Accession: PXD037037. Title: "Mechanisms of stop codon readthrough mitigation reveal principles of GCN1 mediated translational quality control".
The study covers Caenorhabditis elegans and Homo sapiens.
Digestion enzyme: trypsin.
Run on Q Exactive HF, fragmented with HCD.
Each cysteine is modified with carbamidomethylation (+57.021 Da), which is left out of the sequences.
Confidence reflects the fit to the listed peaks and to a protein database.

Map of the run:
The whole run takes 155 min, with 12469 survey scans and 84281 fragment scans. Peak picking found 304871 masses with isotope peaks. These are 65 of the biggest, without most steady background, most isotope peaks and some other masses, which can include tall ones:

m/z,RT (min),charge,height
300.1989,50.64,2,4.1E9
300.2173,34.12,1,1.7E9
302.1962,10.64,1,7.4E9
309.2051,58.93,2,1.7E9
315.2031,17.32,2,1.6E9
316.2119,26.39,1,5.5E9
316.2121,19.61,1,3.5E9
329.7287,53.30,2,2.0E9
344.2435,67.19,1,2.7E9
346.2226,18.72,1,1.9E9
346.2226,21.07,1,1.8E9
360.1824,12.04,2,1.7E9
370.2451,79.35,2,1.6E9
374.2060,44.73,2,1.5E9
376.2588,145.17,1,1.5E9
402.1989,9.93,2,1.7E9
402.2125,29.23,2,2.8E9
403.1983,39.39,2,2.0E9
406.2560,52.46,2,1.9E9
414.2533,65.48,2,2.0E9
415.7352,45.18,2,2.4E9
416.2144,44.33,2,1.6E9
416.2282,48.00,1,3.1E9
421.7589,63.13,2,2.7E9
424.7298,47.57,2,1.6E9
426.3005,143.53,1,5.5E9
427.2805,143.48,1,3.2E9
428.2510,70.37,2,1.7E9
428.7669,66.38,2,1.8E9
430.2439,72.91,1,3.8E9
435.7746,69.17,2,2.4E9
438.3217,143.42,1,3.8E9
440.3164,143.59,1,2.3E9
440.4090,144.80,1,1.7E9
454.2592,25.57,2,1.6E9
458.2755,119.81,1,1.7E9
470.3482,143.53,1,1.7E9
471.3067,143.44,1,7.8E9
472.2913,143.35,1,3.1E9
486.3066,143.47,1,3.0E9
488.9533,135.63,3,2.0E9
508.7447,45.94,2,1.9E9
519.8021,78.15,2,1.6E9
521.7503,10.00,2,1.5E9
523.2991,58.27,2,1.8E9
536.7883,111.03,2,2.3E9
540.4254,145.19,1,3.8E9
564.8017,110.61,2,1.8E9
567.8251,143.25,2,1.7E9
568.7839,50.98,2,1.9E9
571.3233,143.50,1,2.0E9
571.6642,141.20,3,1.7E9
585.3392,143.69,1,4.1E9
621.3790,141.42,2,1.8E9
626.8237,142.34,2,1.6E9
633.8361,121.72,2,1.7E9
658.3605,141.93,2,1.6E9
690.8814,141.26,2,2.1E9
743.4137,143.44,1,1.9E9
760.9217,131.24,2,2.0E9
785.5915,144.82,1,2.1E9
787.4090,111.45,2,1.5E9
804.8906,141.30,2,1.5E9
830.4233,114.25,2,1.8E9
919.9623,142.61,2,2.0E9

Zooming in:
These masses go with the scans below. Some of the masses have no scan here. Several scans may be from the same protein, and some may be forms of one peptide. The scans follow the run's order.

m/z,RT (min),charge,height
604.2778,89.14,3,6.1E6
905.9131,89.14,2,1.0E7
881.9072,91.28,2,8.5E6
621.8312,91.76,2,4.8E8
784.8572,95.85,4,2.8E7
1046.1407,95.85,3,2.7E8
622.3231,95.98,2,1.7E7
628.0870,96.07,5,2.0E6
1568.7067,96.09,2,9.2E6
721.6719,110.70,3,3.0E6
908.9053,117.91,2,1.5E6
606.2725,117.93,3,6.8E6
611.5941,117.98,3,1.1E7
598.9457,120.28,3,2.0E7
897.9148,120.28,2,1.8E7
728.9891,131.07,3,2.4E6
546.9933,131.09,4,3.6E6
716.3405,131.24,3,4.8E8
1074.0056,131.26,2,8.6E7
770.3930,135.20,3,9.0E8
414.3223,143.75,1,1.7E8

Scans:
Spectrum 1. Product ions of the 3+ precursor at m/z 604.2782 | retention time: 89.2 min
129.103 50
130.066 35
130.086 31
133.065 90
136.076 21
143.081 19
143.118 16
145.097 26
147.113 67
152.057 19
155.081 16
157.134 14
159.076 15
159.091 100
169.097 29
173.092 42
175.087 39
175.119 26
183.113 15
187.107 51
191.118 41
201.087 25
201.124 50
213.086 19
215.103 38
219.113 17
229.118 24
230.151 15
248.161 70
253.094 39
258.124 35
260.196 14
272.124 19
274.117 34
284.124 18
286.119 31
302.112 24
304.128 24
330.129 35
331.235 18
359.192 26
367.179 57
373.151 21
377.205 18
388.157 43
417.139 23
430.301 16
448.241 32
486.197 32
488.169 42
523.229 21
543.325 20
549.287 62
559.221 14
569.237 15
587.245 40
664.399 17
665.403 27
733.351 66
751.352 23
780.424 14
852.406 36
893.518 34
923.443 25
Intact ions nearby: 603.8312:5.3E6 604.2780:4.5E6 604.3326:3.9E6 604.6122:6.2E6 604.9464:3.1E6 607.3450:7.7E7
ID: VDDWAAETATW(+15.99)TAETK
How sure: highly likely
Not ruled out: none in contention
From: Small ribosomal subunit protein uS2 (rps-0, P46769)
Fragment assignments:
* 159.091 = W immonium
* 248.161 = y2
* 147.113 = y1
* 733.351 = y6-H2O
* 549.287 = y5
* 367.179 = y6-H2O(2+)
* 187.107 = a2
* 129.103 = y1-H2O
* 587.245 = b5
* 215.103 = b2
* 852.406 = y7
* 330.129 = b3
* 448.241 = y4
* 130.086 = y1-NH3
* 359.192 = y3-H2O
* 923.443 = y8
* 417.139 = DDW internal
* 751.352 = y6
* 373.151 = DWA internal
* 272.124 = AAE internal
* 377.205 = y3
* 569.237 = b5-H2O
* 230.151 = y2-H2O

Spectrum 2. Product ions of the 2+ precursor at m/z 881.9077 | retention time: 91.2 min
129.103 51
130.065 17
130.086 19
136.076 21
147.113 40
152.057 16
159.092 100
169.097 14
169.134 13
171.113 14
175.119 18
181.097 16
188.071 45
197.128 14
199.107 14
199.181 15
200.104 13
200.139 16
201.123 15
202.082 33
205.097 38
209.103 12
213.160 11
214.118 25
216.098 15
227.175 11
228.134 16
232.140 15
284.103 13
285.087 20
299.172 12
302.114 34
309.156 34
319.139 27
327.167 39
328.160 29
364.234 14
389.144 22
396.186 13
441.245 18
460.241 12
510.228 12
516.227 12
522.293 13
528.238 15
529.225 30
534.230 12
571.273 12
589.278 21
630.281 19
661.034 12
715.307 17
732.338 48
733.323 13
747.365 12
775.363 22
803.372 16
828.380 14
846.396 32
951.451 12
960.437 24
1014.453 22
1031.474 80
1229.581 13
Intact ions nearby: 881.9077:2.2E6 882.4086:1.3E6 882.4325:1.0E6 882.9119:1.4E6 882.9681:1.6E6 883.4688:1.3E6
ID: KTTEEWANAPTQSNW
How sure: almost certain
Not ruled out: none in contention
From: Small ribosomal subunit protein uS2 (rps-0, P46769)
Fragment assignments:
* 159.092 = W immonium
* 1031.474 = b9
* 732.338 = y6
* 327.167 = PTQ internal
* 205.097 = y1
* 309.156 = PTQ-H2O internal
* 302.114 = y2-NH3
* 202.082 = SN internal
* 846.396 = b7
* 319.139 = y2
* 960.437 = b8
* 389.144 = y3-NH3
* 1014.453 = b9-NH3
* 775.363 = b6
* 589.278 = b5
* 715.307 = y6-NH3
* 181.097 = PT-H2O internal
* 803.372 = y7
* 528.238 = PTQSN internal
* 216.098 = QS internal
* 171.113 = PT-CO internal
* 199.107 = PT internal
* 169.097 = AP internal
* 828.380 = b7-H2O
* 1229.581 = b11
* 460.241 = b4
* 516.227 = y4-H2O
* 571.273 = b5-H2O
* 534.230 = y4
* 747.365 = a6

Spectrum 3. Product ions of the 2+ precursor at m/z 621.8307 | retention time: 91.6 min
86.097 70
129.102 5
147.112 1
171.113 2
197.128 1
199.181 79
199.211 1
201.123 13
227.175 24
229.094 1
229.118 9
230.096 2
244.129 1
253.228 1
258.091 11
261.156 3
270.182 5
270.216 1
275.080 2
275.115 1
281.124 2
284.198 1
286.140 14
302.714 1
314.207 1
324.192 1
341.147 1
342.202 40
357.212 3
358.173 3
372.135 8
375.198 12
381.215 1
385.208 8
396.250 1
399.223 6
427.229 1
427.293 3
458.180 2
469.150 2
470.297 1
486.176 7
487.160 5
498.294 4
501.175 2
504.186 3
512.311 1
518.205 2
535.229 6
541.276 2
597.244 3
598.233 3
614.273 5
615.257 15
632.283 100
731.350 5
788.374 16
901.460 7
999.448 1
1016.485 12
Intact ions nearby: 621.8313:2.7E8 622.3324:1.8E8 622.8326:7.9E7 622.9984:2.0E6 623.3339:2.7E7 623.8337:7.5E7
ID: LIDIGVPCNNK
How sure: almost certain
Not ruled out: none in contention
From: Small ribosomal subunit protein uS2 (rps-0, P46769)
Fragment assignments:
* 632.283 = y5
* 199.181 = a2
* 86.097 = L/I immonium
* 342.202 = b3
* 227.175 = b2
* 788.374 = y7
* 615.257 = y5-NH3
* 286.140 = DIG internal
* 201.123 = ID-CO internal
* 1016.485 = y9
* 375.198 = y3
* 258.091 = PC internal
* 229.118 = ID internal
* 385.208 = DIGV internal
* 372.135 = PCN internal
* 486.176 = PCNN internal
* 901.460 = y8
* 535.229 = y4
* 399.223 = IDIG internal
* 129.102 = y1-H2O
* 731.350 = y6
* 270.182 = IGV internal
* 261.156 = y2
* 358.173 = y3-NH3
* 230.096 = PC-CO internal
* 275.080 = CN internal
* 171.113 = IG internal
* 518.205 = y4-NH3
* 229.094 = NN internal
* 314.207 = a3
* 244.129 = y2-NH3
* 147.112 = y1
* 999.448 = y9-NH3
* 197.128 = VP internal
* 512.311 = b5
* 324.192 = b3-H2O

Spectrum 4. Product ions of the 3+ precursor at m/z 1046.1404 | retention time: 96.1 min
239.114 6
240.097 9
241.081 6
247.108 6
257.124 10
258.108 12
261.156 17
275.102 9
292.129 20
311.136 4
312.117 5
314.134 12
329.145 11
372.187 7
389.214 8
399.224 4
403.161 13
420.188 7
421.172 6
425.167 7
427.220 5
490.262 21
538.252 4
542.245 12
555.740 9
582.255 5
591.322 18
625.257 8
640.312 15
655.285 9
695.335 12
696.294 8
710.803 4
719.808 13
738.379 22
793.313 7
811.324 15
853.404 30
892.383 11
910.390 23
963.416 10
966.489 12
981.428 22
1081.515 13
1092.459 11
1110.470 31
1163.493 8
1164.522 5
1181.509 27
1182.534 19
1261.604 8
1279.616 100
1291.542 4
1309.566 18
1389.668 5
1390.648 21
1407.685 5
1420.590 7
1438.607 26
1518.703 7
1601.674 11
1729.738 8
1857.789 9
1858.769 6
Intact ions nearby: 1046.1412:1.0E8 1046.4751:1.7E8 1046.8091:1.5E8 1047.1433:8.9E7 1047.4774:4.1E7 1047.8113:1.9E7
ID: EETGAHADVAEAQEYQQPTDIDFTTQGGK
How sure: almost certain
Not ruled out: none in contention
From: Small ribosomal subunit protein uS2 (rps-0, P46769)
Fragment assignments:
* 1279.616 = y12
* 1110.470 = b11
* 853.404 = y8
* 1181.509 = b12
* 1438.607 = b14
* 910.390 = b9
* 738.379 = y7
* 981.428 = b10
* 490.262 = y5
* 1390.648 = y13-NH3
* 292.129 = YQ internal
* 1309.566 = b13
* 261.156 = y3
* 811.324 = b8
* 640.312 = y12(2+)
* 719.808 = b14(2+)
* 1081.515 = y10
* 403.161 = QEY-H2O internal
* 966.489 = y9
* 258.108 = QE internal
* 314.134 = PTD internal
* 542.245 = PTDID internal
* 695.335 = y13-H2O(2+)
* 1092.459 = b11-H2O
* 1601.674 = b15
* 329.145 = EAQ internal
* 892.383 = b9-H2O
* 963.416 = b10-H2O
* 257.124 = QQ internal
* 240.097 = QE-H2O internal
* 655.285 = b13(2+)
* 555.740 = b11(2+)
* 1857.789 = b17
* 696.294 = b7
* 1729.738 = b16
* 389.214 = y4
* 1163.493 = b12-H2O
* 1261.604 = y12-H2O
* 625.257 = b6
* 1518.703 = y14-NH3
* 420.188 = YQQ internal
* 1420.590 = b14-H2O
* 793.313 = b8-H2O
* 372.187 = y4-NH3
* 241.081 = b2-H2O
* 421.172 = QEY internal
* 427.220 = PTDI internal
* 1407.685 = y13
* 582.255 = b12-H2O(2+)
* 1389.668 = y13-H2O
* 710.803 = b14-H2O(2+)
* 311.136 = EAQ-H2O internal

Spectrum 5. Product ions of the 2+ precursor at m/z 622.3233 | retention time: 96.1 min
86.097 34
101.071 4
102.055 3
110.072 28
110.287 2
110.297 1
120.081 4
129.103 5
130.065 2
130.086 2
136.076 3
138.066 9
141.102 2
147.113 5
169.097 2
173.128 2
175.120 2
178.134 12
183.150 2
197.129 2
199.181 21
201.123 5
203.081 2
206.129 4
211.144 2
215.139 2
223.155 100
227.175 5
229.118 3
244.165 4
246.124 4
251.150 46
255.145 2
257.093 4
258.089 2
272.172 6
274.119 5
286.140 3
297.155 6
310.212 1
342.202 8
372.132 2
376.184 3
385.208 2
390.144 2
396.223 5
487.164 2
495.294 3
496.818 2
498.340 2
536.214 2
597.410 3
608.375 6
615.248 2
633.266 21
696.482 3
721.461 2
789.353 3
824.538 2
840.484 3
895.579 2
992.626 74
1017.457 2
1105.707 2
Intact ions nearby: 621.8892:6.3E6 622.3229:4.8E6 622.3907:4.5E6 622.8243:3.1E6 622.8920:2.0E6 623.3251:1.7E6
Compared with scan 3, this peptide measures about 0.99 Da heavier. The peaks in common include that scan's b2, b3 and y1. Moved by the same mass: scan 3's y3 to 376.184, y4 to 536.214, y5 to 633.266, y7 to 789.353, y9 to 1017.457.
ID: LIDIGVPCNN(+0.98)K
How sure: more likely than not
Not ruled out: LIDIGVPCN(+0.98)NK (less likely)
From: Small ribosomal subunit protein uS2 (rps-0, P46769)
Fragment assignments (best match):
* 86.097 = L/I immonium
* 633.266 = y5
* 199.181 = a2
* 342.202 = b3
* 129.103 = y1-H2O
* 227.175 = b2
* 147.113 = y1
* 286.140 = DIG internal
* 376.184 = y3
* 789.353 = y7
* 487.164 = PCNN(+0.98) internal
* 1017.457 = y9
* 372.132 = PCN internal
* 130.086 = y1-NH3
* 536.214 = y4
* 385.208 = DIGV internal

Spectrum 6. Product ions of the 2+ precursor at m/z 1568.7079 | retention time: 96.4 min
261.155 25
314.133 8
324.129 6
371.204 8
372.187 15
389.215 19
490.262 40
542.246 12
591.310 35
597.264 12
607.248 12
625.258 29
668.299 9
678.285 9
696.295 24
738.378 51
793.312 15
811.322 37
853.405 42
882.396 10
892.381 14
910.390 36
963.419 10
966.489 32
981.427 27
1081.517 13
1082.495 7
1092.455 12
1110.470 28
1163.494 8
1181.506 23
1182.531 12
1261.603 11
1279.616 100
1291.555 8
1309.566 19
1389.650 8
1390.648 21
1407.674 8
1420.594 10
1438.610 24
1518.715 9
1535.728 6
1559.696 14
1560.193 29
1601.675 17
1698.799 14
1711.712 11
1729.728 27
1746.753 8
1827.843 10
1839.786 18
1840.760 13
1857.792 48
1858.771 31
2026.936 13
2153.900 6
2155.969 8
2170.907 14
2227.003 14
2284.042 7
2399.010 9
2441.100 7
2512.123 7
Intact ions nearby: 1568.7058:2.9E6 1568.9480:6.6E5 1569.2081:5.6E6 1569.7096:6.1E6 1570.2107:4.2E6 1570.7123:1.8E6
Same neutral mass as scan 4, at another charge and at about the same time. Shared peaks include scan 4's y4, y5, y7, y8, y9, y10, y12 and y13.
ID: EETGAHADVAEAQEYQQPTDIDFTTQGGK
How sure: almost certain
Not ruled out: none in contention
From: Small ribosomal subunit protein uS2 (rps-0, P46769)
Fragment assignments:
* 1279.616 = y12
* 738.378 = y7
* 1857.792 = b17
* 853.405 = y8
* 490.262 = y5
* 811.322 = b8
* 910.390 = b9
* 591.310 = y6
* 966.489 = y9
* 625.258 = b6
* 1560.193 = parent-NH3(2+)
* 1110.470 = b11
* 981.427 = b10
* 1729.728 = b16
* 261.155 = y3
* 1438.610 = b14
* 696.295 = b7
* 1181.506 = b12
* 1390.648 = y13-NH3
* 1309.566 = b13
* 389.215 = y4
* 1839.786 = b17-H2O
* 1601.675 = b15
* 372.187 = y4-NH3
* 793.312 = b8-H2O
* 892.381 = b9-H2O
* 1698.799 = y15
* 2227.003 = y20
* 2170.907 = b20
* 1559.696 = parent-H2O(2+)
* 1840.760 = b17-NH3
* 1081.517 = y10
* 2026.936 = y18
* 607.248 = b6-H2O
* 542.246 = PTDID internal
* 1092.455 = b11-H2O
* 597.264 = a6
* 1261.603 = y12-H2O
* 1711.712 = b16-H2O
* 1827.843 = y16
* 963.419 = b10-H2O
* 1420.594 = b14-H2O
* 882.396 = a9
* 2399.010 = b22
* 668.299 = a7
* 678.285 = b7-H2O
* 1518.715 = y14-NH3
* 371.204 = y4-H2O
* 1407.674 = y13
* 2155.969 = y19
* 314.133 = PTD internal
* 1291.555 = b13-H2O
* 1163.494 = b12-H2O
* 2441.100 = y22
* 324.129 = HAD internal
* 1535.728 = y14
* 2153.900 = b20-NH3

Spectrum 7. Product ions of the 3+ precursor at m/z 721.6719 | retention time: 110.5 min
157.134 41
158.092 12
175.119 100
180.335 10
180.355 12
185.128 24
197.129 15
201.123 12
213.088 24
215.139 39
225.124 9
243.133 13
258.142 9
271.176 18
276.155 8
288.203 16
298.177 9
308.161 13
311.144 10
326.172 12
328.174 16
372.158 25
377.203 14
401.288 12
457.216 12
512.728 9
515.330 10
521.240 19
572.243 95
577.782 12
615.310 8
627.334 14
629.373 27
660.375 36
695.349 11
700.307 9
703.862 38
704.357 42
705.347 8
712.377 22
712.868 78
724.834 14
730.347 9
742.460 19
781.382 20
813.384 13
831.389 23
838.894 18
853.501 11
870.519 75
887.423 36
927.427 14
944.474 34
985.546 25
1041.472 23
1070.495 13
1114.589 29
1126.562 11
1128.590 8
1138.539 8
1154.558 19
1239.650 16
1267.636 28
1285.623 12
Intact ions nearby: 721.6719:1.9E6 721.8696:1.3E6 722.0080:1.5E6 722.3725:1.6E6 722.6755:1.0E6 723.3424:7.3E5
ID: EIM(+15.99)PDLYFYRDPTETEK
How sure: almost certain
Not ruled out: none in contention
From: Small ribosomal subunit protein uS2 (rps-0, P46769)
Fragment assignments:
* 704.357 = y6
* 215.139 = a2
* 887.423 = y14(2+)
* 372.158 = b3-H2O
* 781.382 = y12(2+)
* 838.894 = y13(2+)
* 377.203 = y3
* 724.834 = y11(2+)
* 243.133 = b2
* 326.172 = b3-CH4SO
* 1285.623 = y10
* 225.124 = b2-H2O
* 258.142 = y2-H2O
* 1138.539 = y9
* 276.155 = y2

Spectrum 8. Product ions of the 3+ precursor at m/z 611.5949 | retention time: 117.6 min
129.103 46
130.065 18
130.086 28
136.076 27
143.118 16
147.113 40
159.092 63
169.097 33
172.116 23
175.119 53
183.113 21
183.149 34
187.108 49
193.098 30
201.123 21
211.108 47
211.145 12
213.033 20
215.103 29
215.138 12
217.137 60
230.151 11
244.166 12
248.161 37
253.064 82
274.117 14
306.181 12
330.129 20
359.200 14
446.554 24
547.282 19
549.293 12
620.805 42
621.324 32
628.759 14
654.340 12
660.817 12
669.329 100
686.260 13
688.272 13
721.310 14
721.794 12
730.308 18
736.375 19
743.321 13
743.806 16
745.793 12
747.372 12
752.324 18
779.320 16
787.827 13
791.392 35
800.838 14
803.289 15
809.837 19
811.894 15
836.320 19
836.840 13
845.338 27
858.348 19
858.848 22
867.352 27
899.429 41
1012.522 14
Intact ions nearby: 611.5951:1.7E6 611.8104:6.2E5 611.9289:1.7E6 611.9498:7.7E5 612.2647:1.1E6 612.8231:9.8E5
ID: VDDWAAETATWTAETK, carrying a calcium ion in place of two protons (+37.947 Da) at an undetermined site
How sure: about even
Not ruled out: none in contention
From: Small ribosomal subunit protein uS2 (rps-0, P46769), if the peptide is right
Fragment assignments:
* 159.092 = W immonium
* 187.108 = a2
* 129.103 = y1-H2O
* 147.113 = y1
* 248.161 = y2
* 215.103 = b2
* 130.086 = y1-NH3
* 867.352 = y15(2+)
* 858.848 = y15-NH3(2+)
* 330.129 = b3
* 858.348 = y15-H2O(2+)
* 809.837 = y14(2+)
* 752.324 = y13(2+)
* 743.806 = y13-NH3(2+)
* 800.838 = y14-H2O(2+)
* 743.321 = y13-H2O(2+)
* 549.293 = y5
* 230.151 = y2-H2O

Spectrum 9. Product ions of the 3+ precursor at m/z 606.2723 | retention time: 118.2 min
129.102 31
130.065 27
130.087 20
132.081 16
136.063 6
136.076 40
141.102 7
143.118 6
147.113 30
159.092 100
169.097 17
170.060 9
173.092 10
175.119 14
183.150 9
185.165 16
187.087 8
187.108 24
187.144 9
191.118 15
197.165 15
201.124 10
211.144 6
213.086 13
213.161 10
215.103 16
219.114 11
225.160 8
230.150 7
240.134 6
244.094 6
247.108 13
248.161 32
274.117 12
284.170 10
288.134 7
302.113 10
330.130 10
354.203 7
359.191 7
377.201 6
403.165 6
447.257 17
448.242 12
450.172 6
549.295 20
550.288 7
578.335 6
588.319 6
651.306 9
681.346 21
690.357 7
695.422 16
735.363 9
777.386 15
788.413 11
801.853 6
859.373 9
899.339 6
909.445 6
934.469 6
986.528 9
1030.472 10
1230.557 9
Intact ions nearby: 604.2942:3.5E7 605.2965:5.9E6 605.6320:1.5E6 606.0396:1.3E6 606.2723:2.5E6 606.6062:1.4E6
Compared with scan 1, the neutral mass is about 5.98 Da heavier. Shared peaks include that scan's b2, b3, y1, y2, y3, y4 and y5.
ID: VDDWAAETATWTAETK + a sodium ion in place of a proton (+21.982 Da) (site open)
How sure: highly likely
Not ruled out: none in contention
From: Small ribosomal subunit protein uS2 (rps-0, P46769)
Fragment assignments:
* 159.092 = W immonium
* 248.161 = y2
* 129.102 = y1-H2O
* 147.113 = y1
* 187.108 = a2
* 549.295 = y5
* 130.087 = y1-NH3
* 215.103 = b2
* 448.242 = y4
* 330.130 = b3
* 735.363 = y6
* 1230.557 = y11
* 859.373 = y15(2+)
* 651.306 = y12(2+)
* 359.191 = y3-H2O
* 230.150 = y2-H2O
* 377.201 = y3
* 801.853 = y14(2+)

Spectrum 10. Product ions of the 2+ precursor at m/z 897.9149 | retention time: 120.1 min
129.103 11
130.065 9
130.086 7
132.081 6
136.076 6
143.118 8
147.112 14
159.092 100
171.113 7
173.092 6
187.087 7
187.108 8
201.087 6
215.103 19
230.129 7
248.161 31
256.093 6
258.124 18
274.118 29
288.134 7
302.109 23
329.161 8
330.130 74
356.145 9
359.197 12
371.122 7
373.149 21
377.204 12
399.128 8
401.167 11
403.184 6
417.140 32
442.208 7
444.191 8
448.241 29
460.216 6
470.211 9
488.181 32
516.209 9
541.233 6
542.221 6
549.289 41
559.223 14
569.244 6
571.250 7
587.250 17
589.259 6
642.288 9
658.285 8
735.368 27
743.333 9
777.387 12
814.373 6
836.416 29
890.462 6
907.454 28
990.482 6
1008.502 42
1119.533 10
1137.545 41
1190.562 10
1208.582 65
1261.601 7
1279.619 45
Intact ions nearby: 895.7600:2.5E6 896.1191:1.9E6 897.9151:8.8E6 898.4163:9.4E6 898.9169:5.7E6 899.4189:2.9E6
Relative to scan 1, the neutral mass is about 16.00 Da lighter. Shared peaks include that scan's b2, b3, b5, y1, y2, y3, y4 and y5. Moved by the same mass: scan 1's y6 to 735.368, y7 to 836.416, y8 to 907.454.
ID: VDDWAAETATWTAETK
How sure: almost certain
Not ruled out: none in contention
From: Small ribosomal subunit protein uS2 (rps-0, P46769)
Fragment assignments:
* 159.092 = W immonium
* 330.130 = b3
* 1208.582 = y11
* 1279.619 = y12
* 1008.502 = y9
* 549.289 = y5
* 1137.545 = y10
* 488.181 = DDWA internal
* 417.140 = DDW internal
* 248.161 = y2
* 836.416 = y7
* 448.241 = y4
* 907.454 = y8
* 735.368 = y6
* 373.149 = DWA internal
* 215.103 = b2
* 258.124 = WA internal
* 587.250 = b5
* 147.112 = y1
* 377.204 = y3
* 129.103 = y1-H2O
* 1119.533 = y10-H2O
* 1190.562 = y11-H2O
* 516.209 = b4
* 658.285 = b6
* 329.161 = WAA internal
* 444.191 = DWAA internal
* 187.108 = a2
* 1261.601 = y12-H2O
* 230.129 = WA-CO internal
* 288.134 = TW internal
* 130.086 = y1-NH3
* 173.092 = TA internal
* 460.216 = TATW internal
* 403.184 = ETAT internal
* 990.482 = y9-H2O
* 201.087 = AE internal

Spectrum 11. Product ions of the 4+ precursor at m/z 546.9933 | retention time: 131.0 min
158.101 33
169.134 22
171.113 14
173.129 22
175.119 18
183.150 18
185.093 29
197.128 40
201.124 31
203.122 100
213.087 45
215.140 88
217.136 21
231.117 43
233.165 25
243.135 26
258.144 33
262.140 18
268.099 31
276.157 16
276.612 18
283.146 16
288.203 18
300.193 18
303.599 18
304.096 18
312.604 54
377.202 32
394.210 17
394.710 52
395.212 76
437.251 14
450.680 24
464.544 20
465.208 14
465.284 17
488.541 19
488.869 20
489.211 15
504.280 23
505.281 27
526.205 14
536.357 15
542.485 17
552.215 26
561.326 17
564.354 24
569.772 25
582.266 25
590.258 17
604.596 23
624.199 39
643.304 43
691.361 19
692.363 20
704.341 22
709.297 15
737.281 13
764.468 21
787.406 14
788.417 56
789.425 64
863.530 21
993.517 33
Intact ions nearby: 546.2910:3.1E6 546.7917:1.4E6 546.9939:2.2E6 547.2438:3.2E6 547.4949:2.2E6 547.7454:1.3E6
Relative to scan 7, the neutral mass is about 21.95 Da heavier. Shared peaks include scan 7's b2, y2, y3 and y6.
ID: EIMPDLYFYRDPTETEK with a calcium ion in place of two protons (+37.947 Da) (unlocalised)
How sure: highly likely
Not ruled out: none in contention
From: Small ribosomal subunit protein uS2 (rps-0, P46769)
Fragment assignments:
* 215.140 = a2
* 643.304 = y10(2+)
* 624.199 = b5
* 258.144 = y2-H2O
* 377.202 = y3
* 243.135 = b2
* 569.772 = y9(2+)
* 582.266 = FYRD internal
* 604.596 = y14(3+)
* 704.341 = y6
* 590.258 = y5-NH3
* 542.485 = parent-H2O(4+)
* 276.157 = y2
* 489.211 = y4-NH3
* 737.281 = b6

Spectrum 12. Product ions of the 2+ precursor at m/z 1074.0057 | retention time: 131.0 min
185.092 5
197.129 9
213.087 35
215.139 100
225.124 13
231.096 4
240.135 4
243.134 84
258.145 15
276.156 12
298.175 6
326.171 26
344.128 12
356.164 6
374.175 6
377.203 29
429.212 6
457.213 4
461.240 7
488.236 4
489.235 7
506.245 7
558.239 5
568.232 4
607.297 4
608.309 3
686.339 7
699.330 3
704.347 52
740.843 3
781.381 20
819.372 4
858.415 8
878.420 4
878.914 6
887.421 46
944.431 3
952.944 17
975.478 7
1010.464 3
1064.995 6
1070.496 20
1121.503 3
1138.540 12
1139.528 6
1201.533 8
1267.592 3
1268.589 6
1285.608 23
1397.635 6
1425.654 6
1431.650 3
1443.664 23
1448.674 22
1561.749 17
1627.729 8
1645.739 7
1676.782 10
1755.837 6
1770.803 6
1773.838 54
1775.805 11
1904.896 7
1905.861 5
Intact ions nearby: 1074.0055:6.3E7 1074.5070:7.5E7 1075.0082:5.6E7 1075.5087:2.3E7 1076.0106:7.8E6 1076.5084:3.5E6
Against scan 7, this peptide measures about 16.00 Da lighter. Shared peaks include scan 7's b2, y2, y3, y6, y9, y10, y12(2+) and y14(2+).
ID: EIMPDLYFYRDPTETEK
How sure: almost certain
Not ruled out: none in contention
From: Small ribosomal subunit protein uS2 (rps-0, P46769)
Fragment assignments:
* 215.139 = a2
* 243.134 = b2
* 1773.838 = y14
* 704.347 = y6
* 887.421 = y14(2+)
* 213.087 = PD internal
* 377.203 = y3
* 326.171 = PDL internal
* 1443.664 = b11
* 1285.608 = y10
* 1448.674 = y11
* 781.381 = y12(2+)
* 952.944 = y15(2+)
* 1561.749 = y12
* 258.145 = y2-H2O
* 225.124 = b2-H2O
* 1138.540 = y9
* 276.156 = y2
* 344.128 = MPD internal
* 1676.782 = y13
* 506.245 = y4
* 489.235 = PDLY internal
* 975.478 = y8
* 1904.896 = y15
* 686.339 = y6-H2O
* 374.175 = b3
* 1064.995 = parent-H2O(2+)
* 1755.837 = y14-H2O
* 356.164 = b3-H2O
* 1425.654 = b11-H2O
* 1770.803 = b14
* 878.914 = y14-NH3(2+)
* 1268.589 = y10-NH3
* 185.092 = PD-CO internal
* 558.239 = PTETE internal
* 819.372 = y7
* 488.236 = y8(2+)
* 878.420 = y14-H2O(2+)
* 457.213 = IMPD internal
* 607.297 = y5
* 231.096 = TE internal
* 1121.503 = y9-NH3
* 699.330 = b6
* 944.431 = y15-NH3(2+)
* 1267.592 = y10-H2O
* 1431.650 = y11-NH3

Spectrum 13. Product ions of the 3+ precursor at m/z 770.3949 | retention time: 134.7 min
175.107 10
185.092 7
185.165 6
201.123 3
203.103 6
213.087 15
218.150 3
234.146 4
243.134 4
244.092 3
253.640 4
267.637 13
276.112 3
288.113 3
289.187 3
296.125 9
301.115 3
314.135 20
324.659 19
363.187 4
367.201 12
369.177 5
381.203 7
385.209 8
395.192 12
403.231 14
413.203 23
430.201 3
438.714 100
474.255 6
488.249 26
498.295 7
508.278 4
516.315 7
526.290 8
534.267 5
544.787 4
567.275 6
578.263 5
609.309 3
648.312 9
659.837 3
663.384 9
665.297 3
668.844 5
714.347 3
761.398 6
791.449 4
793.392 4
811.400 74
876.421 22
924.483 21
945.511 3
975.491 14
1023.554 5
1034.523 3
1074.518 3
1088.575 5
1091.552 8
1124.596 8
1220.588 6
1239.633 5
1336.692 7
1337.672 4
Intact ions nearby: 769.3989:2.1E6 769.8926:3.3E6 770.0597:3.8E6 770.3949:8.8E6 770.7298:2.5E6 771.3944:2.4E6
ID: not identified

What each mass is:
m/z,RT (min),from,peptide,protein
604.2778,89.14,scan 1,VDDWAAETATW(+15.99)TAETK,rps-0
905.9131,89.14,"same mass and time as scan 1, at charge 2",VDDWAAETATW(+15.99)TAETK,rps-0
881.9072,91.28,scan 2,KTTEEWANAPTQSNW,rps-0
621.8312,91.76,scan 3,LIDIGVPCNNK,rps-0
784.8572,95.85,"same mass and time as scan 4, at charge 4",EETGAHADVAEAQEYQQPTDIDFTTQGGK,rps-0
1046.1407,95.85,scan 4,EETGAHADVAEAQEYQQPTDIDFTTQGGK,rps-0
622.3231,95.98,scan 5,LIDIGVPCNN(+0.98)K (site uncertain),rps-0
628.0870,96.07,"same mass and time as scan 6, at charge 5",EETGAHADVAEAQEYQQPTDIDFTTQGGK,rps-0
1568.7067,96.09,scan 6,EETGAHADVAEAQEYQQPTDIDFTTQGGK,rps-0
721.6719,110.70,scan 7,EIM(+15.99)PDLYFYRDPTETEK,rps-0
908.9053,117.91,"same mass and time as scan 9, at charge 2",VDDWAAETATWTAETK + a sodium ion in place of a proton (+21.982 Da) (site open),rps-0
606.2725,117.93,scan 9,"VDDWAAETATWTAETK, carrying a sodium ion in place of a proton (+21.982 Da) at an undetermined site",rps-0
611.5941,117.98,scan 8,"VDDWAAETATWTAETK, carrying a calcium ion in place of two protons (+37.947 Da) at an undetermined site (only a guess)","rps-0, if the peptide is right"
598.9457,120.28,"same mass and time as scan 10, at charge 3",VDDWAAETATWTAETK,rps-0
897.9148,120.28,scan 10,VDDWAAETATWTAETK,rps-0
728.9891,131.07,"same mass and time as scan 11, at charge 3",EIMPDLYFYRDPTETEK with a calcium ion in place of two protons (+37.947 Da); the site is not settled,rps-0
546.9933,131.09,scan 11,"EIMPDLYFYRDPTETEK plus a calcium ion in place of two protons (+37.947 Da), site not determined",rps-0
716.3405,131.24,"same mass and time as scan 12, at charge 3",EIMPDLYFYRDPTETEK,rps-0
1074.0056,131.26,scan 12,EIMPDLYFYRDPTETEK,rps-0
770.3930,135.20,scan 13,unknown,-
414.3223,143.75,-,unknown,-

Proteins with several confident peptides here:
- Scans 1, 2, 3, 4, 5, 6, 7, 9, 10, 11 and 12: 5 peptides of Small ribosomal subunit protein uS2 (rps-0, P46769). These scans cover residues 156-166 and 201-276 of its 276 residues. Scan 8 may belong here too.